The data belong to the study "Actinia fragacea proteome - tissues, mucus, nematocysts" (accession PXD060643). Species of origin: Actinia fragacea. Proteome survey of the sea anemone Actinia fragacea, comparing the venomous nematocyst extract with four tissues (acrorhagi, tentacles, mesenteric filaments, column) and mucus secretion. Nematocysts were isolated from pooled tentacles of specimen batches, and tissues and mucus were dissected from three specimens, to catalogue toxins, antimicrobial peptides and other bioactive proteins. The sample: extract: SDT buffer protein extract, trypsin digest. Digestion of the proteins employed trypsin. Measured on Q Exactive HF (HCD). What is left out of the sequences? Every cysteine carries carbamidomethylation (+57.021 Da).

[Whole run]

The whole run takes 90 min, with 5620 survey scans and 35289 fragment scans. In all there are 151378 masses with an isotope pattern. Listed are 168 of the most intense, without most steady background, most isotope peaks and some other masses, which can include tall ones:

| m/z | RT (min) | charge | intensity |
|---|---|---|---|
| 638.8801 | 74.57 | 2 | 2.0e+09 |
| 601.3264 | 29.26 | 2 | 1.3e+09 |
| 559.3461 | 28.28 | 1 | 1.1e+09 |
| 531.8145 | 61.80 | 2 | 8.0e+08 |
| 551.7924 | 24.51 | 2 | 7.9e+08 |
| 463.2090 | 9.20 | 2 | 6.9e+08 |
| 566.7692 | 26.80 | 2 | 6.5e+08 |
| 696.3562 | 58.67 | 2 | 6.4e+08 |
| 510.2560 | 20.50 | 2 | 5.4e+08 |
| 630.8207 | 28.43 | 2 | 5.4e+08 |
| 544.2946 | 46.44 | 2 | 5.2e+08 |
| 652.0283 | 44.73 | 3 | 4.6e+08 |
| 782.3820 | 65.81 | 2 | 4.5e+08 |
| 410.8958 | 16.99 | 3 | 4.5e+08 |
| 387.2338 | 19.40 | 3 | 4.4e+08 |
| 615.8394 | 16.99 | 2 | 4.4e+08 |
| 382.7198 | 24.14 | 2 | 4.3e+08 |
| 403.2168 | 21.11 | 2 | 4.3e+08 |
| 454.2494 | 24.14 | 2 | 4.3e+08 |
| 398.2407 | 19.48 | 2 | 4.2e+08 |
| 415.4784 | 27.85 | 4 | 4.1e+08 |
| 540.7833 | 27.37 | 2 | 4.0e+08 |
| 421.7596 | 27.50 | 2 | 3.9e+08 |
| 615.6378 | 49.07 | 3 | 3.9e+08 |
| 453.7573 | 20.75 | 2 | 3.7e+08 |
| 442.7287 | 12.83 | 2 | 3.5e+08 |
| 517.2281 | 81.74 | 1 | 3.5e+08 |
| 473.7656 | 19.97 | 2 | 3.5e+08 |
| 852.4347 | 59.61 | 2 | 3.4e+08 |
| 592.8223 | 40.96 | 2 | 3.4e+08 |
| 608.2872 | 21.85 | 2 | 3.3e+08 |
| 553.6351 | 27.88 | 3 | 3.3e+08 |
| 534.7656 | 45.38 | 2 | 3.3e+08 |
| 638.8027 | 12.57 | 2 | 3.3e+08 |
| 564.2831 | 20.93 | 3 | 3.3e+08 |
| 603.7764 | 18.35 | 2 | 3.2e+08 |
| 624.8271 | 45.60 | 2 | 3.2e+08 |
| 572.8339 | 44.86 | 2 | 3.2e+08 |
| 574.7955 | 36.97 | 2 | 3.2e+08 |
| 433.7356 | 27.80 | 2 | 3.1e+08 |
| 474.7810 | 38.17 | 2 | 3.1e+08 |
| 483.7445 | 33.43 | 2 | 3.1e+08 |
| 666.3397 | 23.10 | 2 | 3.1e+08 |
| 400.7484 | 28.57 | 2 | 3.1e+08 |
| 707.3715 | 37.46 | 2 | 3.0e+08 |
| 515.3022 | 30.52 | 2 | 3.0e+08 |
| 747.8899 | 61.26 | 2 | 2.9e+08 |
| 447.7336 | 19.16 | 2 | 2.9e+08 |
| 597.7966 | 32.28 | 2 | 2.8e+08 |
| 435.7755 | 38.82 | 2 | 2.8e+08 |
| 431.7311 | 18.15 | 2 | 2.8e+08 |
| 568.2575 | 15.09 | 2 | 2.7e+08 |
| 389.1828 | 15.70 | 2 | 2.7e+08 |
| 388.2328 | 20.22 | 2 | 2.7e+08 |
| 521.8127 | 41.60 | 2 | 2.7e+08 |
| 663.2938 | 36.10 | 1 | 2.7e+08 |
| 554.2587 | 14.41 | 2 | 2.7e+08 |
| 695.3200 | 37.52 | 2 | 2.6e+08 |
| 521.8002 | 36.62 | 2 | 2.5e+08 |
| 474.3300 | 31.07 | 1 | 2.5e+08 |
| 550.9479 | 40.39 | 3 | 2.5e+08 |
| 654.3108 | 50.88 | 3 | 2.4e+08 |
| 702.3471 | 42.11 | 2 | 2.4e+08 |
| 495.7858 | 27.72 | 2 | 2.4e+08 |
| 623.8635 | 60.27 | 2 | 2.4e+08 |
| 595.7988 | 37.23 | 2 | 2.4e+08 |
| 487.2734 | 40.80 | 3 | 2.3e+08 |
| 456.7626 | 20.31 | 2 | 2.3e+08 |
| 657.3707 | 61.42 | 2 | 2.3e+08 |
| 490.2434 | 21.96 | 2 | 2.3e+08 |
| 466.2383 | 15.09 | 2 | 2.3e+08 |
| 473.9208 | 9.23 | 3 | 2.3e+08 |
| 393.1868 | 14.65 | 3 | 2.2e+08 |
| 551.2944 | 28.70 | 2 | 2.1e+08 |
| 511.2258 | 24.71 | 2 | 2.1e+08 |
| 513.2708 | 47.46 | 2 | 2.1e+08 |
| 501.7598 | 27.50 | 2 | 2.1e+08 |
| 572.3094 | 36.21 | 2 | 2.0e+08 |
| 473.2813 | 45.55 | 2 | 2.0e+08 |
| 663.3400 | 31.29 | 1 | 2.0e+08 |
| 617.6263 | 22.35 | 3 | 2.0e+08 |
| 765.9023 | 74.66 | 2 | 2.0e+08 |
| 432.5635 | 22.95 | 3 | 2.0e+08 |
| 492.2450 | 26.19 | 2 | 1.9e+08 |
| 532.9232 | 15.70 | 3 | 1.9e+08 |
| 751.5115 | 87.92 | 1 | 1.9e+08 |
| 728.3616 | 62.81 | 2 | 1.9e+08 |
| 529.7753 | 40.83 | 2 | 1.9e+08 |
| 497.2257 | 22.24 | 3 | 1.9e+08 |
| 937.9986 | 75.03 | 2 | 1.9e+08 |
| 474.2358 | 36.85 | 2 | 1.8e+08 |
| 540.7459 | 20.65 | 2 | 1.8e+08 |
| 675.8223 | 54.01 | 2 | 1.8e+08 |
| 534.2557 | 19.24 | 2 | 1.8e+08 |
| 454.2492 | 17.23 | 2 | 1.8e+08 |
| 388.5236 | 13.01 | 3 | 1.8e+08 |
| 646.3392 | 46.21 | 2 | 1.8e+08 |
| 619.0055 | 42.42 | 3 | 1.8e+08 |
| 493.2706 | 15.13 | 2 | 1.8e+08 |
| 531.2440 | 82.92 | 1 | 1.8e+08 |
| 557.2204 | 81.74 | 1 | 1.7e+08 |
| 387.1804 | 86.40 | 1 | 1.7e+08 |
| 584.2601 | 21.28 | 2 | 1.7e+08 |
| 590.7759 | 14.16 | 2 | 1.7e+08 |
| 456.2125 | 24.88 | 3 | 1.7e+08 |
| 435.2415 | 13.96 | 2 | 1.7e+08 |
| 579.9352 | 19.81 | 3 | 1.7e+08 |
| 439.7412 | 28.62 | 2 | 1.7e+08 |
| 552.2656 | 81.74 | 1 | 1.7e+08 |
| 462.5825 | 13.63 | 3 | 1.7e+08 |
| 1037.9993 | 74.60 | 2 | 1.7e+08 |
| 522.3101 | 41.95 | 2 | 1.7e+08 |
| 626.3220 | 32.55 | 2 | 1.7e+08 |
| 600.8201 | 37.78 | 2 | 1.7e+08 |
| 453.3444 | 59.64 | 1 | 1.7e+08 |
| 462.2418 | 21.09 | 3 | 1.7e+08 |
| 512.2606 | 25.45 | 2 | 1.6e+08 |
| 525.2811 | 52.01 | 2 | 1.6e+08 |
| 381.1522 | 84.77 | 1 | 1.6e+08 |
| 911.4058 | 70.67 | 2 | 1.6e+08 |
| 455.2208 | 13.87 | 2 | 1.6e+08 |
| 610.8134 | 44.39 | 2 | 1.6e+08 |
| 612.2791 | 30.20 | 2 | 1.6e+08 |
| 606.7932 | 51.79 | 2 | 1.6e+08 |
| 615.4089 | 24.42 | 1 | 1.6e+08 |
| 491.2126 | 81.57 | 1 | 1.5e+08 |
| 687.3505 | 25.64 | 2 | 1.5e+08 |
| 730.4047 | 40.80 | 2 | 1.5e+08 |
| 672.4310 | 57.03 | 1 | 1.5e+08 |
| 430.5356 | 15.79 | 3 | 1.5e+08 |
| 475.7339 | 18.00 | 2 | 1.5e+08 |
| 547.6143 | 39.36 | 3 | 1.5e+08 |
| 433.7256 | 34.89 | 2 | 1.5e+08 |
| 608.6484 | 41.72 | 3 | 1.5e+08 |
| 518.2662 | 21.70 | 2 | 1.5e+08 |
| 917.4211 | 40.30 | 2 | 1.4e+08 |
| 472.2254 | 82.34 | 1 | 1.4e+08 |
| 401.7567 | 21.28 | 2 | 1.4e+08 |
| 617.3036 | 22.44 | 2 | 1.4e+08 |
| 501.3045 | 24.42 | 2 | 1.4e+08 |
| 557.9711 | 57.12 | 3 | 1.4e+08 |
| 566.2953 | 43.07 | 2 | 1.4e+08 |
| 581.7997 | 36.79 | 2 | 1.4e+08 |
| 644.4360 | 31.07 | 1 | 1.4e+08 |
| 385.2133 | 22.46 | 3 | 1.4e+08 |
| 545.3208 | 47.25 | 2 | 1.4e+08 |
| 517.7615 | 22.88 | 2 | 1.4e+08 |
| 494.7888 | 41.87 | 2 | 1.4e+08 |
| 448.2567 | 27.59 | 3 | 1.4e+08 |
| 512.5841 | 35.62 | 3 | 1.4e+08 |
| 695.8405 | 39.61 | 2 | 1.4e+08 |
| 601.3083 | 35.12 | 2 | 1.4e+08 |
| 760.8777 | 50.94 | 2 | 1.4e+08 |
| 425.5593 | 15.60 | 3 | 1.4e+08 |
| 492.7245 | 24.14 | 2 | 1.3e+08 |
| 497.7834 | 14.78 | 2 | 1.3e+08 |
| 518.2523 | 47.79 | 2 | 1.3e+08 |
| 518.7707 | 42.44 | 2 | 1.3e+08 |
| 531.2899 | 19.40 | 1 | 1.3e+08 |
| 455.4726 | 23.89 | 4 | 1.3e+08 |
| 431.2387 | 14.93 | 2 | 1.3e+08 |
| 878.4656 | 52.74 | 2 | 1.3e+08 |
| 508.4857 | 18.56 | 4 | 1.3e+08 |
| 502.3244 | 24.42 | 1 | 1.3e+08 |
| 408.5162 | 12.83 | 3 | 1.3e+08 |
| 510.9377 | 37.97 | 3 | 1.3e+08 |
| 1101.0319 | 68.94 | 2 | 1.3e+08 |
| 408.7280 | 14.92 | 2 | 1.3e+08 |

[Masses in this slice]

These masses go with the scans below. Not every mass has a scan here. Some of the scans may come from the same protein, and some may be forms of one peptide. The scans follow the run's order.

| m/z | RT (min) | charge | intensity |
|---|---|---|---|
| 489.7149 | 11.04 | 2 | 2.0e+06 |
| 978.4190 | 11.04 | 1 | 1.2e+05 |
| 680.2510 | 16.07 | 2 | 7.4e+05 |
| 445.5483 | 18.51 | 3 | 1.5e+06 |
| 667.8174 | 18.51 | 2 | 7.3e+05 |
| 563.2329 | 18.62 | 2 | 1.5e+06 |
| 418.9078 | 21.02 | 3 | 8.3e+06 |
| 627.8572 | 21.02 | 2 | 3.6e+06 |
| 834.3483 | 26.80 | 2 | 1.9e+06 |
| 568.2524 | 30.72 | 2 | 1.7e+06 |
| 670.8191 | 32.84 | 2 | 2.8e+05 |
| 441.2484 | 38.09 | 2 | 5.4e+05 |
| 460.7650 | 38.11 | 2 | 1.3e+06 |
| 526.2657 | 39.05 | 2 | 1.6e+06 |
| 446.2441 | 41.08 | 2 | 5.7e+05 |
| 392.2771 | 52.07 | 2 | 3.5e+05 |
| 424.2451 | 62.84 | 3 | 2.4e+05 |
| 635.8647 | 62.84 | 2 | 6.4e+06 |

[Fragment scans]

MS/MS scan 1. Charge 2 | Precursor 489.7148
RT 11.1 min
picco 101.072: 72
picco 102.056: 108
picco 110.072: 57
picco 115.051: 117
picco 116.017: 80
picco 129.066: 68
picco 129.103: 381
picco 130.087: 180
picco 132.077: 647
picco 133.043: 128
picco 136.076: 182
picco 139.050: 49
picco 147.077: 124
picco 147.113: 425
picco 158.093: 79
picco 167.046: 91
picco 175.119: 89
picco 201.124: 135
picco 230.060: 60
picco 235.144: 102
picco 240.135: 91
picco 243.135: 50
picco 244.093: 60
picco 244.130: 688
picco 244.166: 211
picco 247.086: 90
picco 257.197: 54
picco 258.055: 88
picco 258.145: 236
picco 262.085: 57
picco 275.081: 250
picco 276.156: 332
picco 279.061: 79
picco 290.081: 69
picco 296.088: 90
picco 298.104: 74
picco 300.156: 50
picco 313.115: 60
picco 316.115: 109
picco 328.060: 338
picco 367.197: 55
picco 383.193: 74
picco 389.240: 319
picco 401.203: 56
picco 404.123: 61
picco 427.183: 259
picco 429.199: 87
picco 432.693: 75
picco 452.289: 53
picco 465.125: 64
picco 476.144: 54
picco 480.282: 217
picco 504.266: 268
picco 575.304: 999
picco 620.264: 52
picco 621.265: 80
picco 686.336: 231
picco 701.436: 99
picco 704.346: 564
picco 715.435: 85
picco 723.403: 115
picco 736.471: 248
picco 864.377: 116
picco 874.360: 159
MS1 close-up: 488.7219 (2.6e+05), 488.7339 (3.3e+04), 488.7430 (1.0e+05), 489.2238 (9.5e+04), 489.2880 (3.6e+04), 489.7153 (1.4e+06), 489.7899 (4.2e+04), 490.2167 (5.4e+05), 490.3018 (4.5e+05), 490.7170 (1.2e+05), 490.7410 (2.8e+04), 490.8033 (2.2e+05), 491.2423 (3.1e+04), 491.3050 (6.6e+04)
Potential peptides:
1. NECEGIEK 99%
Marked peaks: 102.056 is imm. E, 129.103 is y(1)-18, 130.087 is y(1)-17, 133.043 is imm. C(cam), 147.113 is y(1), 244.093 is b(2), 258.145 is y(2)-18, 276.156 is y(2), 300.156 is int EGI, 389.240 is y(3), 404.123 is b(3), 429.199 is int EGIE, 432.693 is y(7)^2, 476.144 is int ECEG, 575.304 is y(5), 864.377 is y(7)

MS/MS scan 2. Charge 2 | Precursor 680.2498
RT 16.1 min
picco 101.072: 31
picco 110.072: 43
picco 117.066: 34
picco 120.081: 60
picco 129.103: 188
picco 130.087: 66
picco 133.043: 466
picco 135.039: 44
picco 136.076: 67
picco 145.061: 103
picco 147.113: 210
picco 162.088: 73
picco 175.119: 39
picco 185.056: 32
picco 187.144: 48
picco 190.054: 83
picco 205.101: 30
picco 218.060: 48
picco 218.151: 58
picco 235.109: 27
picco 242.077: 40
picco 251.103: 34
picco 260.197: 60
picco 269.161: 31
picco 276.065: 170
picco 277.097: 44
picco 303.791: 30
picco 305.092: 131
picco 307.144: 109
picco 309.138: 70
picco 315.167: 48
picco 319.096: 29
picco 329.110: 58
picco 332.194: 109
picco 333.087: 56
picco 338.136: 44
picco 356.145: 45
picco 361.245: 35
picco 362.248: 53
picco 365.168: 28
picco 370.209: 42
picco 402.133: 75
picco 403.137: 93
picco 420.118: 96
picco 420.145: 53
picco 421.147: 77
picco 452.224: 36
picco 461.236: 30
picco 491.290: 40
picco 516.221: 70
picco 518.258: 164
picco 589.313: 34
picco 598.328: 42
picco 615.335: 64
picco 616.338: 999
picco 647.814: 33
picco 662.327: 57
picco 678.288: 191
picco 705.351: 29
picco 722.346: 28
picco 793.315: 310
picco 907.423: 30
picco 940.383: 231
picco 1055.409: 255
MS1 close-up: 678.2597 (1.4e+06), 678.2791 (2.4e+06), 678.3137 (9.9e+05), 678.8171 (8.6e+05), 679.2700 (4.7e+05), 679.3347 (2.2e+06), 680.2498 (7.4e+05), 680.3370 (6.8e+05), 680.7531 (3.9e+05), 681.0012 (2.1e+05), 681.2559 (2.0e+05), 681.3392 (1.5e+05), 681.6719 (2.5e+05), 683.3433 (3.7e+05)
Potential peptides:
1. SGCN[Deamidated]FDCGENAK 99%
Marked peaks: 117.066 is a(2), 120.081 is imm. F, 129.103 is y(1)-18, 130.087 is y(1)-17, 133.043 is imm. C(cam), 145.061 is b(2), 147.113 is y(1), 218.151 is y(2), 277.097 is a(3), 305.092 is b(3), 315.167 is y(3)-17, 332.194 is y(3), 333.087 is int GCN[Deamidated], 420.118 is b(4), 461.236 is y(4), 518.258 is y(5), 678.288 is y(6), 793.315 is y(7), 940.383 is y(8), 1055.409 is y(9)

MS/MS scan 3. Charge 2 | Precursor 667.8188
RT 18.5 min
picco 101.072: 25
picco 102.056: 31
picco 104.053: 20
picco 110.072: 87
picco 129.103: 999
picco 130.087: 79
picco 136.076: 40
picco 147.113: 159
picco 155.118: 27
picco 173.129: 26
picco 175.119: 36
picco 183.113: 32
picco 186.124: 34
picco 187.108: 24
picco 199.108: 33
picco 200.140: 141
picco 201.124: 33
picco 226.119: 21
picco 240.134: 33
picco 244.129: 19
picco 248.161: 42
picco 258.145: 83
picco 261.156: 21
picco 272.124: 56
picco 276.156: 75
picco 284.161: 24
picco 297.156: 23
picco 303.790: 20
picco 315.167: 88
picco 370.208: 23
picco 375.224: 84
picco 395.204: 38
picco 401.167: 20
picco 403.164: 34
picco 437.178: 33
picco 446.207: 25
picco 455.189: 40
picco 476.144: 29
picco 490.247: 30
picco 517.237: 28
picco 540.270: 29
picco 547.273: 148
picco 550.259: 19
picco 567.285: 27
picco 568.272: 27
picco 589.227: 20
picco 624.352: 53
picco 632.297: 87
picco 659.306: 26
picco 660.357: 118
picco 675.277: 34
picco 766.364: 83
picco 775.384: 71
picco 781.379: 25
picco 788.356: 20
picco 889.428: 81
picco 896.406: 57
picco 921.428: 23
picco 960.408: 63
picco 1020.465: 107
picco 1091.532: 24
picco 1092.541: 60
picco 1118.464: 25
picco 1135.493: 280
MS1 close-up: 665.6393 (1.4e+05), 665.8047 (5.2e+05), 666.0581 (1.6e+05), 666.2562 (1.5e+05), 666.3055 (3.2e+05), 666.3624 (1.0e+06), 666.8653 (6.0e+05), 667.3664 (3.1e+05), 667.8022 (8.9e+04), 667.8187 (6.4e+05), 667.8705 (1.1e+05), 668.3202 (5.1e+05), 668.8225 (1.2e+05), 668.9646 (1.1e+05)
Potential peptides:
1. AKDMNDIGDVEK 99%
Marked peaks: 102.056 is imm. E, 104.053 is imm. M, 129.103 is y(1)-18, 130.087 is y(1)-17, 147.113 is y(1), 183.113 is b(2)-17, 200.140 is b(2), 244.129 is int KD, 258.145 is y(2)-18, 272.124 is int GDV, 276.156 is y(2), 297.156 is b(3)-18, 315.167 is b(3), 375.224 is y(3), 401.167 is int DIGD, 446.207 is b(4), 476.144 is int DMND, 490.247 is y(4), 547.273 is y(5), 632.297 is y(11)^2, 659.306 is precursor-17^2, 660.357 is y(6), 675.277 is b(6), 775.384 is y(7), 788.356 is b(7), 889.428 is y(8), 960.408 is b(9), 1020.465 is y(9), 1118.464 is y(10)-17, 1135.493 is y(10)

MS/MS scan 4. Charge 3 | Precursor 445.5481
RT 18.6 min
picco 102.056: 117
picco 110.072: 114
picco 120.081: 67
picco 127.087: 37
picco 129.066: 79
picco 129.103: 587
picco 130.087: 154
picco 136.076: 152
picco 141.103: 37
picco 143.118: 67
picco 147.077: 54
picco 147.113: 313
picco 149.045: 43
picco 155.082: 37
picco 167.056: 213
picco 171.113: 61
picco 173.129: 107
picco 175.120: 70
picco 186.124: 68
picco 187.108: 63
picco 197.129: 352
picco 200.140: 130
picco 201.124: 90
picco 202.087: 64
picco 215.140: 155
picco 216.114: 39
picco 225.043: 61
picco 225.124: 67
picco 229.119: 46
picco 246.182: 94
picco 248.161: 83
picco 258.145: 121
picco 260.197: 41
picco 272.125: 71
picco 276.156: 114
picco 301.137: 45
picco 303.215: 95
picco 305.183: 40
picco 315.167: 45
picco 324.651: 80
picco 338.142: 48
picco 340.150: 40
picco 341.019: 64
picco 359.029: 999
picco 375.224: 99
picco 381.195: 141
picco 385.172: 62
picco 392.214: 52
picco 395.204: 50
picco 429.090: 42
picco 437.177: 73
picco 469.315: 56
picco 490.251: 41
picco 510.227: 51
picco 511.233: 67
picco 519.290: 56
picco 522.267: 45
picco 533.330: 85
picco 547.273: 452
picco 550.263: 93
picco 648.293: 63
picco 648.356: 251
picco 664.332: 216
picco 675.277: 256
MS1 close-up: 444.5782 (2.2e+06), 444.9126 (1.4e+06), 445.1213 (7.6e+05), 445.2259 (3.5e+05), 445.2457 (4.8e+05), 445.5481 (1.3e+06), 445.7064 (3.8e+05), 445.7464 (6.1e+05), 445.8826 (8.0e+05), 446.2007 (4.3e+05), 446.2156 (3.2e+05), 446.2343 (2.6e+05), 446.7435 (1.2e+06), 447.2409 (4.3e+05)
Same neutral mass as scan 3, at another charge and at about the same time. Recurring here: scan 3's b(2), b(3), b(6), y(1), y(2), y(3), y(4) and y(5).
Potential peptides:
1. AKDMNDIGDVEK 99%
Marked peaks: 102.056 is imm. E, 129.103 is y(1)-18, 130.087 is y(1)-17, 147.113 is y(1), 200.140 is b(2), 258.145 is y(2)-18, 272.125 is int GDV, 276.156 is y(2), 315.167 is b(3), 338.142 is b(6)^2, 375.224 is y(3), 490.251 is y(4), 547.273 is y(5), 675.277 is b(6)

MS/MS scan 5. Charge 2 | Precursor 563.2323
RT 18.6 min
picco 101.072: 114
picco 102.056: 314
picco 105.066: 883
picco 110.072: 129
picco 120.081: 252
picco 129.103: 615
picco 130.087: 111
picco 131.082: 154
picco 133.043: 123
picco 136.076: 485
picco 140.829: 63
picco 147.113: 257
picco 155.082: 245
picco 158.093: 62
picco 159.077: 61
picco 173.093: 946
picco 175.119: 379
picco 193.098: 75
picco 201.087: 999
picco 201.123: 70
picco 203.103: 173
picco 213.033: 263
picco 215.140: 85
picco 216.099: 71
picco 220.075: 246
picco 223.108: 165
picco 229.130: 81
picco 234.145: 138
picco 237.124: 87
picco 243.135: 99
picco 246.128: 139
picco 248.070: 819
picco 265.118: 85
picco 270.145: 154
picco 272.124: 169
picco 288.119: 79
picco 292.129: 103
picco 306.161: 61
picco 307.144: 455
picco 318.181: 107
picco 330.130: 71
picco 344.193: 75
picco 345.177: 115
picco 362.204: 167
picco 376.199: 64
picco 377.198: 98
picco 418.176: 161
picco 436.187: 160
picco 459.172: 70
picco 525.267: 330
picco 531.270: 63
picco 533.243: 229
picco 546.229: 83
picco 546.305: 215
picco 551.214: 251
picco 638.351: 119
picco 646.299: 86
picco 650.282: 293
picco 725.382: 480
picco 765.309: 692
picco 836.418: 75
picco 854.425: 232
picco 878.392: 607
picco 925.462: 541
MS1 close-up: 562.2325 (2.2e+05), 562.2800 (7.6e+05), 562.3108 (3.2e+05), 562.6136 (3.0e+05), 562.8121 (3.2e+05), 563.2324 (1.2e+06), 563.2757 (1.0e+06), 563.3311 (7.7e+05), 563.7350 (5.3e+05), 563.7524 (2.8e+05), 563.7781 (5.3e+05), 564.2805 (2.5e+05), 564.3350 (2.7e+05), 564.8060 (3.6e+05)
Potential peptides:
1. SCIDVDECK 99%
Marked peaks: 102.056 is imm. E, 129.103 is y(1)-18, 130.087 is y(1)-17, 133.043 is imm. C(cam), 147.113 is y(1), 220.075 is a(2), 248.070 is b(2), 307.144 is y(2), 330.130 is int DVD, 418.176 is y(3)-18, 436.187 is y(3), 459.172 is int DVDE, 551.214 is y(4), 650.282 is y(5), 765.309 is y(6), 878.392 is y(7)

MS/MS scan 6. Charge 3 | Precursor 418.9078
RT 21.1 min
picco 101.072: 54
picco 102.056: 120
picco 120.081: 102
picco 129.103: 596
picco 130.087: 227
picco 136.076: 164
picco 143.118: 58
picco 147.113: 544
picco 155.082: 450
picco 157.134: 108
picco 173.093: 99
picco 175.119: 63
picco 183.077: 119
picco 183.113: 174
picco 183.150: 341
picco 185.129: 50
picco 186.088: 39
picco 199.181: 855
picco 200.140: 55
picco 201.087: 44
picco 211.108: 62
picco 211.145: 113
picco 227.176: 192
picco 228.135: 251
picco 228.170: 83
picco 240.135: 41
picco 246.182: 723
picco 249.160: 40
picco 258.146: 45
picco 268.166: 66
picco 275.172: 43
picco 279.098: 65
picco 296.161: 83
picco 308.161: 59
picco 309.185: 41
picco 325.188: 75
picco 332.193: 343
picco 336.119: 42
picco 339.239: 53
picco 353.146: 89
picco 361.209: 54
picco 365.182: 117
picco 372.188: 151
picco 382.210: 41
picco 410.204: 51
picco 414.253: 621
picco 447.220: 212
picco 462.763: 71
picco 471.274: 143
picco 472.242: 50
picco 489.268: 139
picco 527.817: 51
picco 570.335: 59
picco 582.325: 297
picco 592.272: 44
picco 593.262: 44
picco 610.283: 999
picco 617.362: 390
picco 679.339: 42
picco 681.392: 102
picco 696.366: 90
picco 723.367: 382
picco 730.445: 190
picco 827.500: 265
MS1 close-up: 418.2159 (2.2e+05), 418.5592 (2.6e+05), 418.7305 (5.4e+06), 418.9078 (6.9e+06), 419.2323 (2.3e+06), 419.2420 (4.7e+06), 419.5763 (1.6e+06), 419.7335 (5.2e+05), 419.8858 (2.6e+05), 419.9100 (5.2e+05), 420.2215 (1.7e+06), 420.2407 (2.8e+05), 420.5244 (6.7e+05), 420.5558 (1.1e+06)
Potential peptides:
1. EALNPIKQDVK 99%
Marked peaks: 101.072 is imm. Q, 102.056 is a(1), 129.103 is y(1)-18, 130.087 is y(1)-17, 147.113 is y(1), 173.093 is a(2), 183.077 is b(2)-18, 201.087 is b(2), 228.170 is y(2)-18, 246.182 is y(2), 296.161 is b(3)-18, 309.185 is y(5)^2, 325.188 is int LNP, 339.239 is int PIK, 361.209 is y(3), 372.188 is int KQD, 410.204 is b(4)-18, 414.253 is y(7)^2, 462.763 is y(8)-17^2, 471.274 is y(8)^2, 472.242 is y(4)-17, 489.268 is y(4), 527.817 is y(9)^2, 582.325 is int PIKQD, 617.362 is y(5), 681.392 is int PIKQDV, 730.445 is y(6), 827.500 is y(7)

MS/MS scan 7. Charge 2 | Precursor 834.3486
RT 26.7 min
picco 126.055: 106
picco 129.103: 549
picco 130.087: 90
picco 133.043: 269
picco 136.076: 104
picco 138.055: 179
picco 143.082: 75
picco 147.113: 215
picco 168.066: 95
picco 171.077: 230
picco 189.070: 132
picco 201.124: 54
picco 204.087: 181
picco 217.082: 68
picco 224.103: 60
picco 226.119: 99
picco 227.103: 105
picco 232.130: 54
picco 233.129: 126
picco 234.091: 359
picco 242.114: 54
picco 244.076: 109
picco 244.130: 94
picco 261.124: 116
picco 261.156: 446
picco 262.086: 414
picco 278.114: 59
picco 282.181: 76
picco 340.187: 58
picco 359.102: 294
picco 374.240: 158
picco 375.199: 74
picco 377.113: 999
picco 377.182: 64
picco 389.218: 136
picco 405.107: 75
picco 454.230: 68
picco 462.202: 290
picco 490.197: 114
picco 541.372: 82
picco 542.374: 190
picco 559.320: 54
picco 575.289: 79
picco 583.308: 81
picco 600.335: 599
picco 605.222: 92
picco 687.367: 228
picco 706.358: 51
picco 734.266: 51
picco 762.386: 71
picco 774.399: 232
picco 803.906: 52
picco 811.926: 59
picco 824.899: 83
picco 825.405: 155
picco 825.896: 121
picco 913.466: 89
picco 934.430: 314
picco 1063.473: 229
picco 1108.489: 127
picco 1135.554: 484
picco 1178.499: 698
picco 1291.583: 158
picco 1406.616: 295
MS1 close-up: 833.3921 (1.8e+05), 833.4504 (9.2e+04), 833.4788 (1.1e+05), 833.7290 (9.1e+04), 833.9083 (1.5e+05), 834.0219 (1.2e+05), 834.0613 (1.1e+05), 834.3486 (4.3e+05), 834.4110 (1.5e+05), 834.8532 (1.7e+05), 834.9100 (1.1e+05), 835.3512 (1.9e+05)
Potential peptides:
1. CTDIDECSSPELNK 99%
Marked peaks: 129.103 is y(1)-18, 130.087 is y(1)-17, 133.043 is a(1), 147.113 is y(1), 217.082 is int TD, 227.103 is int PE, 234.091 is a(2), 244.076 is b(2)-18, 244.130 is y(2)-17, 261.156 is y(2), 262.086 is b(2), 340.187 is int PEL, 359.102 is b(3)-18, 374.240 is y(3), 377.113 is b(3), 405.107 is int DEC, 454.230 is int PELN, 462.202 is a(4), 490.197 is b(4), 583.308 is y(5)-17, 600.335 is y(5), 605.222 is b(5), 687.367 is y(6), 734.266 is b(6), 774.399 is y(7), 934.430 is y(8), 1063.473 is y(9), 1178.499 is y(10), 1291.583 is y(11), 1406.616 is y(12)

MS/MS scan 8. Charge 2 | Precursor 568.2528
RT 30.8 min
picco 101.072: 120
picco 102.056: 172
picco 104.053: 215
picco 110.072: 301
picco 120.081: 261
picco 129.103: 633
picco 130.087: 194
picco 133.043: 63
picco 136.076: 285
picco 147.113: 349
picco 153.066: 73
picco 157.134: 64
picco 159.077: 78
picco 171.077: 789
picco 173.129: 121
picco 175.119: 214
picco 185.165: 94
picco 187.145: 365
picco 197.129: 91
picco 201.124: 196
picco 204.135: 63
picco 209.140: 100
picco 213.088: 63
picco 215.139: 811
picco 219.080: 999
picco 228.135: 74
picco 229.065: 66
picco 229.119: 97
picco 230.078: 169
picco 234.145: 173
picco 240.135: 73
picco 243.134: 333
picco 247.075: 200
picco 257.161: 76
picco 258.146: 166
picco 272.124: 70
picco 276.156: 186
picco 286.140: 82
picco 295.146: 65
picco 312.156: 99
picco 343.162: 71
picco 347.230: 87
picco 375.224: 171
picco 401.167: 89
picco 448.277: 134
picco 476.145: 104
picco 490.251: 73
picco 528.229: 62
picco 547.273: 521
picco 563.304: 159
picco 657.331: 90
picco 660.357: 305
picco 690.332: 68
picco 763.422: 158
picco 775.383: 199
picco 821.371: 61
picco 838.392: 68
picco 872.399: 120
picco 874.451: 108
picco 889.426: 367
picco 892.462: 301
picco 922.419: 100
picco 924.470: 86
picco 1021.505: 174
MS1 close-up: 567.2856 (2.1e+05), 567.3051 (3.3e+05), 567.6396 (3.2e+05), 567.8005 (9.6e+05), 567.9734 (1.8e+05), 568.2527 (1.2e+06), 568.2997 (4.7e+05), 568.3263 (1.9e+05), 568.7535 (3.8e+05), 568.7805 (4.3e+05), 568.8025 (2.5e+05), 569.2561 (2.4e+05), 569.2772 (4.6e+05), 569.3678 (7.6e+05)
Relative to scan 4, this peptide measures about 199.13 Da lighter. Shared peaks include scan 4's y(1), y(2), y(3), y(4) and y(5). Moved by the same mass: that scan's b(6) to 476.145 (b(4) here).
Potential peptides:
1. DMNDIGDVEK 99%
Marked peaks: 102.056 is imm. E, 104.053 is imm. M, 129.103 is y(1)-18, 130.087 is y(1)-17, 147.113 is y(1), 219.080 is a(2), 229.065 is b(2)-18, 247.075 is b(2), 258.146 is y(2)-18, 272.124 is int GDV, 276.156 is y(2), 286.140 is int DIG, 343.162 is int NDI, 375.224 is y(3), 401.167 is int DIGD, 476.145 is b(4), 490.251 is y(4), 547.273 is y(5), 660.357 is y(6), 775.383 is y(7), 872.399 is y(8)-17, 889.426 is y(8)

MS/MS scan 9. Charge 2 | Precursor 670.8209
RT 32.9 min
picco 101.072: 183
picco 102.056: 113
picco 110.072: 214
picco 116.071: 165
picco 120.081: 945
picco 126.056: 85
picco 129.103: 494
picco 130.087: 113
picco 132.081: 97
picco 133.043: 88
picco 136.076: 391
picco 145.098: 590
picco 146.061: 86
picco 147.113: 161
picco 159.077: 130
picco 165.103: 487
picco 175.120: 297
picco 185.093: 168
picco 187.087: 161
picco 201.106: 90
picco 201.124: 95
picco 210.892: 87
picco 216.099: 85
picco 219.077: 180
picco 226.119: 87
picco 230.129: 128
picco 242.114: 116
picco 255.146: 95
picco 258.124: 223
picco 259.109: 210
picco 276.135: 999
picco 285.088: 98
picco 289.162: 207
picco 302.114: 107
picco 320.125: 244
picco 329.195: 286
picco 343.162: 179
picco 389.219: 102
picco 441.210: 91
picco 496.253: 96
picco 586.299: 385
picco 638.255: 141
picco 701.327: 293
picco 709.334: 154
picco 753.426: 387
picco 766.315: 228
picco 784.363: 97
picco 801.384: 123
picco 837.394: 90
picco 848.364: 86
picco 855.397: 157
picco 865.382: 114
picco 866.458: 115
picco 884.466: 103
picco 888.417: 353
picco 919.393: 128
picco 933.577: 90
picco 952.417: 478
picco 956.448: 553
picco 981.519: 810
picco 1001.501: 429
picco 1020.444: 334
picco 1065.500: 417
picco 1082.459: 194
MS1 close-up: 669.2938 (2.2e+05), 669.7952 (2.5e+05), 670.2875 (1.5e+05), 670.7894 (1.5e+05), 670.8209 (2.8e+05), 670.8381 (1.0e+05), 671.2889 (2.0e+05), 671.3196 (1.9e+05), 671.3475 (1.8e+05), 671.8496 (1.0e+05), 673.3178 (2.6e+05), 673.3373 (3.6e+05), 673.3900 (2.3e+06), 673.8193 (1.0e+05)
Potential peptides:
1. FQLSVQSM[Oxidation]DNR 99%
Marked peaks: 101.072 is imm. Q, 120.081 is imm. F, 175.120 is y(1), 258.124 is b(2)-18, 259.109 is b(2)-17, 276.135 is b(2), 289.162 is y(2), 389.219 is b(3), 638.255 is y(5), 766.315 is y(6), 801.384 is y(7)-64, 848.364 is y(7)-17, 865.382 is y(7), 888.417 is y(8)-64, 952.417 is y(8), 1001.501 is y(9)-64, 1065.500 is y(9)

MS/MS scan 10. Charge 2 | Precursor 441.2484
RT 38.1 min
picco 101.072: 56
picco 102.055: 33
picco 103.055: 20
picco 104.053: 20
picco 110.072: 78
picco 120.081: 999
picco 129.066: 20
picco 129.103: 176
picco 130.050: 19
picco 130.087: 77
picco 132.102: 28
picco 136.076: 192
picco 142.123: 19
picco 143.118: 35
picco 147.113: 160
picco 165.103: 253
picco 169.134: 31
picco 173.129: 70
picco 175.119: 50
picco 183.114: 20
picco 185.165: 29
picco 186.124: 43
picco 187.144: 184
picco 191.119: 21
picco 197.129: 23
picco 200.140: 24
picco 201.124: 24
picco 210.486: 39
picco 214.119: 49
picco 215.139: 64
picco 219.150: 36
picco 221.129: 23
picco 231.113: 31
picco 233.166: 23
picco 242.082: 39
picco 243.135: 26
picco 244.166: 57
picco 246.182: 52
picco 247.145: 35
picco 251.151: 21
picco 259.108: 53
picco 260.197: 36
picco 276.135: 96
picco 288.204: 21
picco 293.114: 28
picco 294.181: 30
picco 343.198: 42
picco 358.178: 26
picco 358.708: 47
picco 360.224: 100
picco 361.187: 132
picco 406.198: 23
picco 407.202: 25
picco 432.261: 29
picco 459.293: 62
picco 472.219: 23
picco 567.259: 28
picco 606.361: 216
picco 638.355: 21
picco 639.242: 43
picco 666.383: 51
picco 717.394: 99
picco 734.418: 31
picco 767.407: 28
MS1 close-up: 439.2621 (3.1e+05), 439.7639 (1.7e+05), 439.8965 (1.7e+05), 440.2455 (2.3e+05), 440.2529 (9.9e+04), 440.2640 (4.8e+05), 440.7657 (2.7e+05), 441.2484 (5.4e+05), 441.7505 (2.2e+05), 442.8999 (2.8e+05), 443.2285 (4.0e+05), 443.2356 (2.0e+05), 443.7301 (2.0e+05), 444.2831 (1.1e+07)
Potential peptides:
1. FQFVNVK 99%
Marked peaks: 101.072 is imm. Q, 120.081 is imm. F, 129.103 is y(1)-18, 130.087 is y(1)-17, 147.113 is y(1), 186.124 is int VN-28, 214.119 is int VN, 219.150 is int FV-28, 246.182 is y(2), 247.145 is int FV, 259.108 is b(2)-17, 276.135 is b(2), 343.198 is y(3)-17, 360.224 is y(3), 361.187 is int FVN, 459.293 is y(4), 606.361 is y(5), 717.394 is y(6)-17, 734.418 is y(6)

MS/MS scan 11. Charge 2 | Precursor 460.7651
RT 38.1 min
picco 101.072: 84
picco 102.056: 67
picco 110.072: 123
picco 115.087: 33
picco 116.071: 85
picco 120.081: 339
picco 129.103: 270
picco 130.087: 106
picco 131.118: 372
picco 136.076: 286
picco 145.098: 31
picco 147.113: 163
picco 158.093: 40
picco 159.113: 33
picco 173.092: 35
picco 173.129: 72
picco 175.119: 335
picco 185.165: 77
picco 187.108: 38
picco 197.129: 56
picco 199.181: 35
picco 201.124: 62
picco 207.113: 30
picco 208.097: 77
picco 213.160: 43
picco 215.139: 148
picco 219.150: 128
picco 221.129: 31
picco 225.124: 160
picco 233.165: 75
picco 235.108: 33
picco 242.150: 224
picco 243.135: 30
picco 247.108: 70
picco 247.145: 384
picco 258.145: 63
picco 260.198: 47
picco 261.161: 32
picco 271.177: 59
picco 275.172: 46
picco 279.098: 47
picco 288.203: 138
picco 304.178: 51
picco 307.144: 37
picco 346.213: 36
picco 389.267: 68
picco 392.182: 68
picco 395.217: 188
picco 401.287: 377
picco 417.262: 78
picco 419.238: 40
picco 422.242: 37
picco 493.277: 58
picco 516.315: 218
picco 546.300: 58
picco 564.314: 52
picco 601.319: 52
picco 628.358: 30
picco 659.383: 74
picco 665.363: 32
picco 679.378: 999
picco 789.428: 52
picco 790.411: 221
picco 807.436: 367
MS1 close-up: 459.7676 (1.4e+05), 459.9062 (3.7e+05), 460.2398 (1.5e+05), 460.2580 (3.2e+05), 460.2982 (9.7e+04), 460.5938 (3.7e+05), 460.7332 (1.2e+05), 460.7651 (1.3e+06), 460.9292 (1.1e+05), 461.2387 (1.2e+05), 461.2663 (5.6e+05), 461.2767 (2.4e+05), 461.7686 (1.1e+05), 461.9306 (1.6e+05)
Potential peptides:
1. IQYDLIR 95%
Marked peaks: 101.072 is imm. Q, 136.076 is imm. Y, 158.093 is y(1)-17, 175.119 is y(1), 225.124 is b(2)-17, 242.150 is b(2), 271.177 is y(2)-17, 279.098 is int YD, 288.203 is y(2), 392.182 is int YDL, 395.217 is y(6)-18^2, 401.287 is y(3), 516.315 is y(4), 679.378 is y(5), 789.428 is y(6)-18, 790.411 is y(6)-17, 807.436 is y(6)

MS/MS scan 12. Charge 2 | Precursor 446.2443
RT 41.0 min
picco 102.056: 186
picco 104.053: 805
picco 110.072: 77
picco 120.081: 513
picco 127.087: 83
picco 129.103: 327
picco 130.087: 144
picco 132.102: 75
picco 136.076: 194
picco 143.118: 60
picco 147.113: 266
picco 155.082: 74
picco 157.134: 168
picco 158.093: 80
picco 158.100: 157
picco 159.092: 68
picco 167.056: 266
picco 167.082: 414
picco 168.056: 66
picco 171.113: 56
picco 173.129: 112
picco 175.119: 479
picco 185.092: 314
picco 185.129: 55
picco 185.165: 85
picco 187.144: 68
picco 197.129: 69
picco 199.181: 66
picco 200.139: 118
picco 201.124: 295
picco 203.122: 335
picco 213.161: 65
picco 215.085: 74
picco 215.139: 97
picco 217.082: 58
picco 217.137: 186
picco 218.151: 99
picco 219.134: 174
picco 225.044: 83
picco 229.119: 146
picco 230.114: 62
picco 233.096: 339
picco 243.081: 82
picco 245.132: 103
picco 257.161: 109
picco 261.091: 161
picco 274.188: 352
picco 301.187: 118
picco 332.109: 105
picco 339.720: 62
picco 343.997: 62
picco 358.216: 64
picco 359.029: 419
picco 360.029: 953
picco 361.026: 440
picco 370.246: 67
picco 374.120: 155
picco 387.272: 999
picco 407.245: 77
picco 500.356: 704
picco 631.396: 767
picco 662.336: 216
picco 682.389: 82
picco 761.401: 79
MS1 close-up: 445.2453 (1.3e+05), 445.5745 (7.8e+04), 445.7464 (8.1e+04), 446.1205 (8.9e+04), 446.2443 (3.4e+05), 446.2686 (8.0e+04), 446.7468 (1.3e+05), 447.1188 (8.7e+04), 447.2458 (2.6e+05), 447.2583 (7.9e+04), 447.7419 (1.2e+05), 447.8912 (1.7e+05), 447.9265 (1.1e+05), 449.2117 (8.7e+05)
Potential peptides:
1. EMMIIVR 98%
Marked peaks: 102.056 is a(1), 104.053 is imm. M, 158.093 is y(1)-17, 175.119 is y(1), 233.096 is a(2), 243.081 is b(2)-18, 257.161 is y(2)-17, 261.091 is b(2), 274.188 is y(2), 358.216 is int MII, 370.246 is y(3)-17, 374.120 is b(3)-18, 387.272 is y(3), 500.356 is y(4), 631.396 is y(5)

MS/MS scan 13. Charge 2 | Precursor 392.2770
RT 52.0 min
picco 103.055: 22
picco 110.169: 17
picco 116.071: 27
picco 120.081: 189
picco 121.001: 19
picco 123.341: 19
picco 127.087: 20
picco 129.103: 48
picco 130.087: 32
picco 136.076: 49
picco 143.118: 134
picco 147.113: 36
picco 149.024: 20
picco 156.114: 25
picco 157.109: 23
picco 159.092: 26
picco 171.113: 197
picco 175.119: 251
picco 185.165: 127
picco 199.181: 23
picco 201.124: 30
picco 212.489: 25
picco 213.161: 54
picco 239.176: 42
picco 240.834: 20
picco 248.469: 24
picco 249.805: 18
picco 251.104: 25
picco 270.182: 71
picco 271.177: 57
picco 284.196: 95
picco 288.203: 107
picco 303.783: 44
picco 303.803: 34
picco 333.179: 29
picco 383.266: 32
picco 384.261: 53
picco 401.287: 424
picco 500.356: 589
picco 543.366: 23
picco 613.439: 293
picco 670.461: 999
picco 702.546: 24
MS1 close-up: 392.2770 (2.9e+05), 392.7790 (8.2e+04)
Potential peptides:
1. VAVIILR 95%
Marked peaks: 143.118 is a(2), 157.109 is y(1)-18, 171.113 is b(2), 175.119 is y(1), 270.182 is b(3), 271.177 is y(2)-17, 284.196 is int AVI, 288.203 is y(2), 383.266 is b(4), 384.261 is y(3)-17, 401.287 is y(3), 613.439 is y(5)

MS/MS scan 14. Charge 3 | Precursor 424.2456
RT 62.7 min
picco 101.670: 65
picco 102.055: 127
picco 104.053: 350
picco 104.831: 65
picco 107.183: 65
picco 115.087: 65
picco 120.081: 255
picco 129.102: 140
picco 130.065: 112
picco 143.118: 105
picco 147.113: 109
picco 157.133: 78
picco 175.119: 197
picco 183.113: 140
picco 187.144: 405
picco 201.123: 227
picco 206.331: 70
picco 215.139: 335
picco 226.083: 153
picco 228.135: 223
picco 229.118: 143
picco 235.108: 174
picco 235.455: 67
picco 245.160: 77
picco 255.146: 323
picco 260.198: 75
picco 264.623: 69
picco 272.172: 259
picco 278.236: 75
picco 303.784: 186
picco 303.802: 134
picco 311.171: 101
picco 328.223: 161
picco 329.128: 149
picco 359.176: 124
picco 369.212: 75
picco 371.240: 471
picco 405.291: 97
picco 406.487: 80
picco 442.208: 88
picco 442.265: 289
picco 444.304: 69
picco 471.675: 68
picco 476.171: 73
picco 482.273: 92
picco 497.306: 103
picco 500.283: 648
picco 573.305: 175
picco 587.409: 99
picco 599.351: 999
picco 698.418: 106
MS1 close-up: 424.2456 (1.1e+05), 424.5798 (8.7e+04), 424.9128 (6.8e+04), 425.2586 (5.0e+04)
Potential peptides:
1. TLLNMVVEVPR 99%
Marked peaks: 102.055 is imm. E, 104.053 is imm. M, 175.119 is y(1), 187.144 is a(2), 201.123 is int VE-28, 215.139 is b(2), 228.135 is int LN, 229.118 is int VE, 255.146 is y(2)-17, 272.172 is y(2), 328.223 is b(3), 359.176 is int LNM, 371.240 is y(3), 442.265 is b(4), 482.273 is y(4)-18, 500.283 is y(4), 573.305 is b(5), 599.351 is y(5), 698.418 is y(6)

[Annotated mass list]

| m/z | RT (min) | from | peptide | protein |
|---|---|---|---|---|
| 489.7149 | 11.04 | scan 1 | NECEGIEK | Uncharacterized protein LOC116295652 (A0A6P8I3K2) |
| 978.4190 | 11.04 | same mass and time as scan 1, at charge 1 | NECEGIEK | Uncharacterized protein LOC116295652 (A0A6P8I3K2) |
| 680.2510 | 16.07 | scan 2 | SGCN[Deamidated]FDCGENAK | Uncharacterized protein LOC116295652 (A0A6P8I3K2) |
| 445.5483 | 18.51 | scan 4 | AKDMNDIGDVEK | Inorganic pyrophosphatase (A0A6P8HE66) |
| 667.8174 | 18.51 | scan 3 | AKDMNDIGDVEK | Inorganic pyrophosphatase (A0A6P8HE66) |
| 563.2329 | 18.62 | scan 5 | SCIDVDECK | Uncharacterized protein LOC116295652 (A0A6P8I3K2) |
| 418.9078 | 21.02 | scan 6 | EALNPIKQDVK | Inorganic pyrophosphatase (A0A6P8HE66) |
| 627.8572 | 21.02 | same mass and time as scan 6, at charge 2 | EALNPIKQDVK | Inorganic pyrophosphatase (A0A6P8HE66) |
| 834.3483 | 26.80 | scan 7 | CTDIDECSSPELNK | Uncharacterized protein LOC116295652 (A0A6P8I3K2) |
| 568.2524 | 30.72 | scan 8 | DMNDIGDVEK | Inorganic pyrophosphatase (A0A6P8HE66) |
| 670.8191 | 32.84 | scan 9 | FQLSVQSM[Oxidation]DNR | Uncharacterized protein LOC116295652 (A0A6P8I3K2) |
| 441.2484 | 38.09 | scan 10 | FQFVNVK | Uncharacterized protein LOC116295652 (A0A6P8I3K2) |
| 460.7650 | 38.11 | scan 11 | IQYDLIR | Uncharacterized protein LOC116295652 (A0A6P8I3K2) |
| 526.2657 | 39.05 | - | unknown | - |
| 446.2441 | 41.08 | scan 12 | EMMIIVR | Uncharacterized protein LOC116295652 (A0A6P8I3K2) |
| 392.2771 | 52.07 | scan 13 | VAVIILR | Uncharacterized protein LOC116295652 (A0A6P8I3K2) |
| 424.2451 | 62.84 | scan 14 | TLLNMVVEVPR | Inorganic pyrophosphatase (A0A6P8HE66) |
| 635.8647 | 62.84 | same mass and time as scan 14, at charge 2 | TLLNMVVEVPR | Inorganic pyrophosphatase (A0A6P8HE66) |

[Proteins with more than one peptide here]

- Scans 1, 2, 5, 7, 9, 10, 11, 12 and 13: 9 peptides of Uncharacterized protein LOC116295652 (LOC116295652, A0A6P8I3K2, Actinia tenebrosa). These scans cover residues 269-282, 1288-1295, 1647-1658, 1731-1739, 2045-2051, 2191-2201, 2221-2227, 2254-2260 and 2348-2354 of its 2382 residues.
- Scans 3, 4, 6, 8 and 14: 4 peptides of Inorganic pyrophosphatase (LOC116288228, A0A6P8HE66, Actinia tenebrosa). These scans cover residues 80-90, 102-112 and 204-215 of its 327 residues.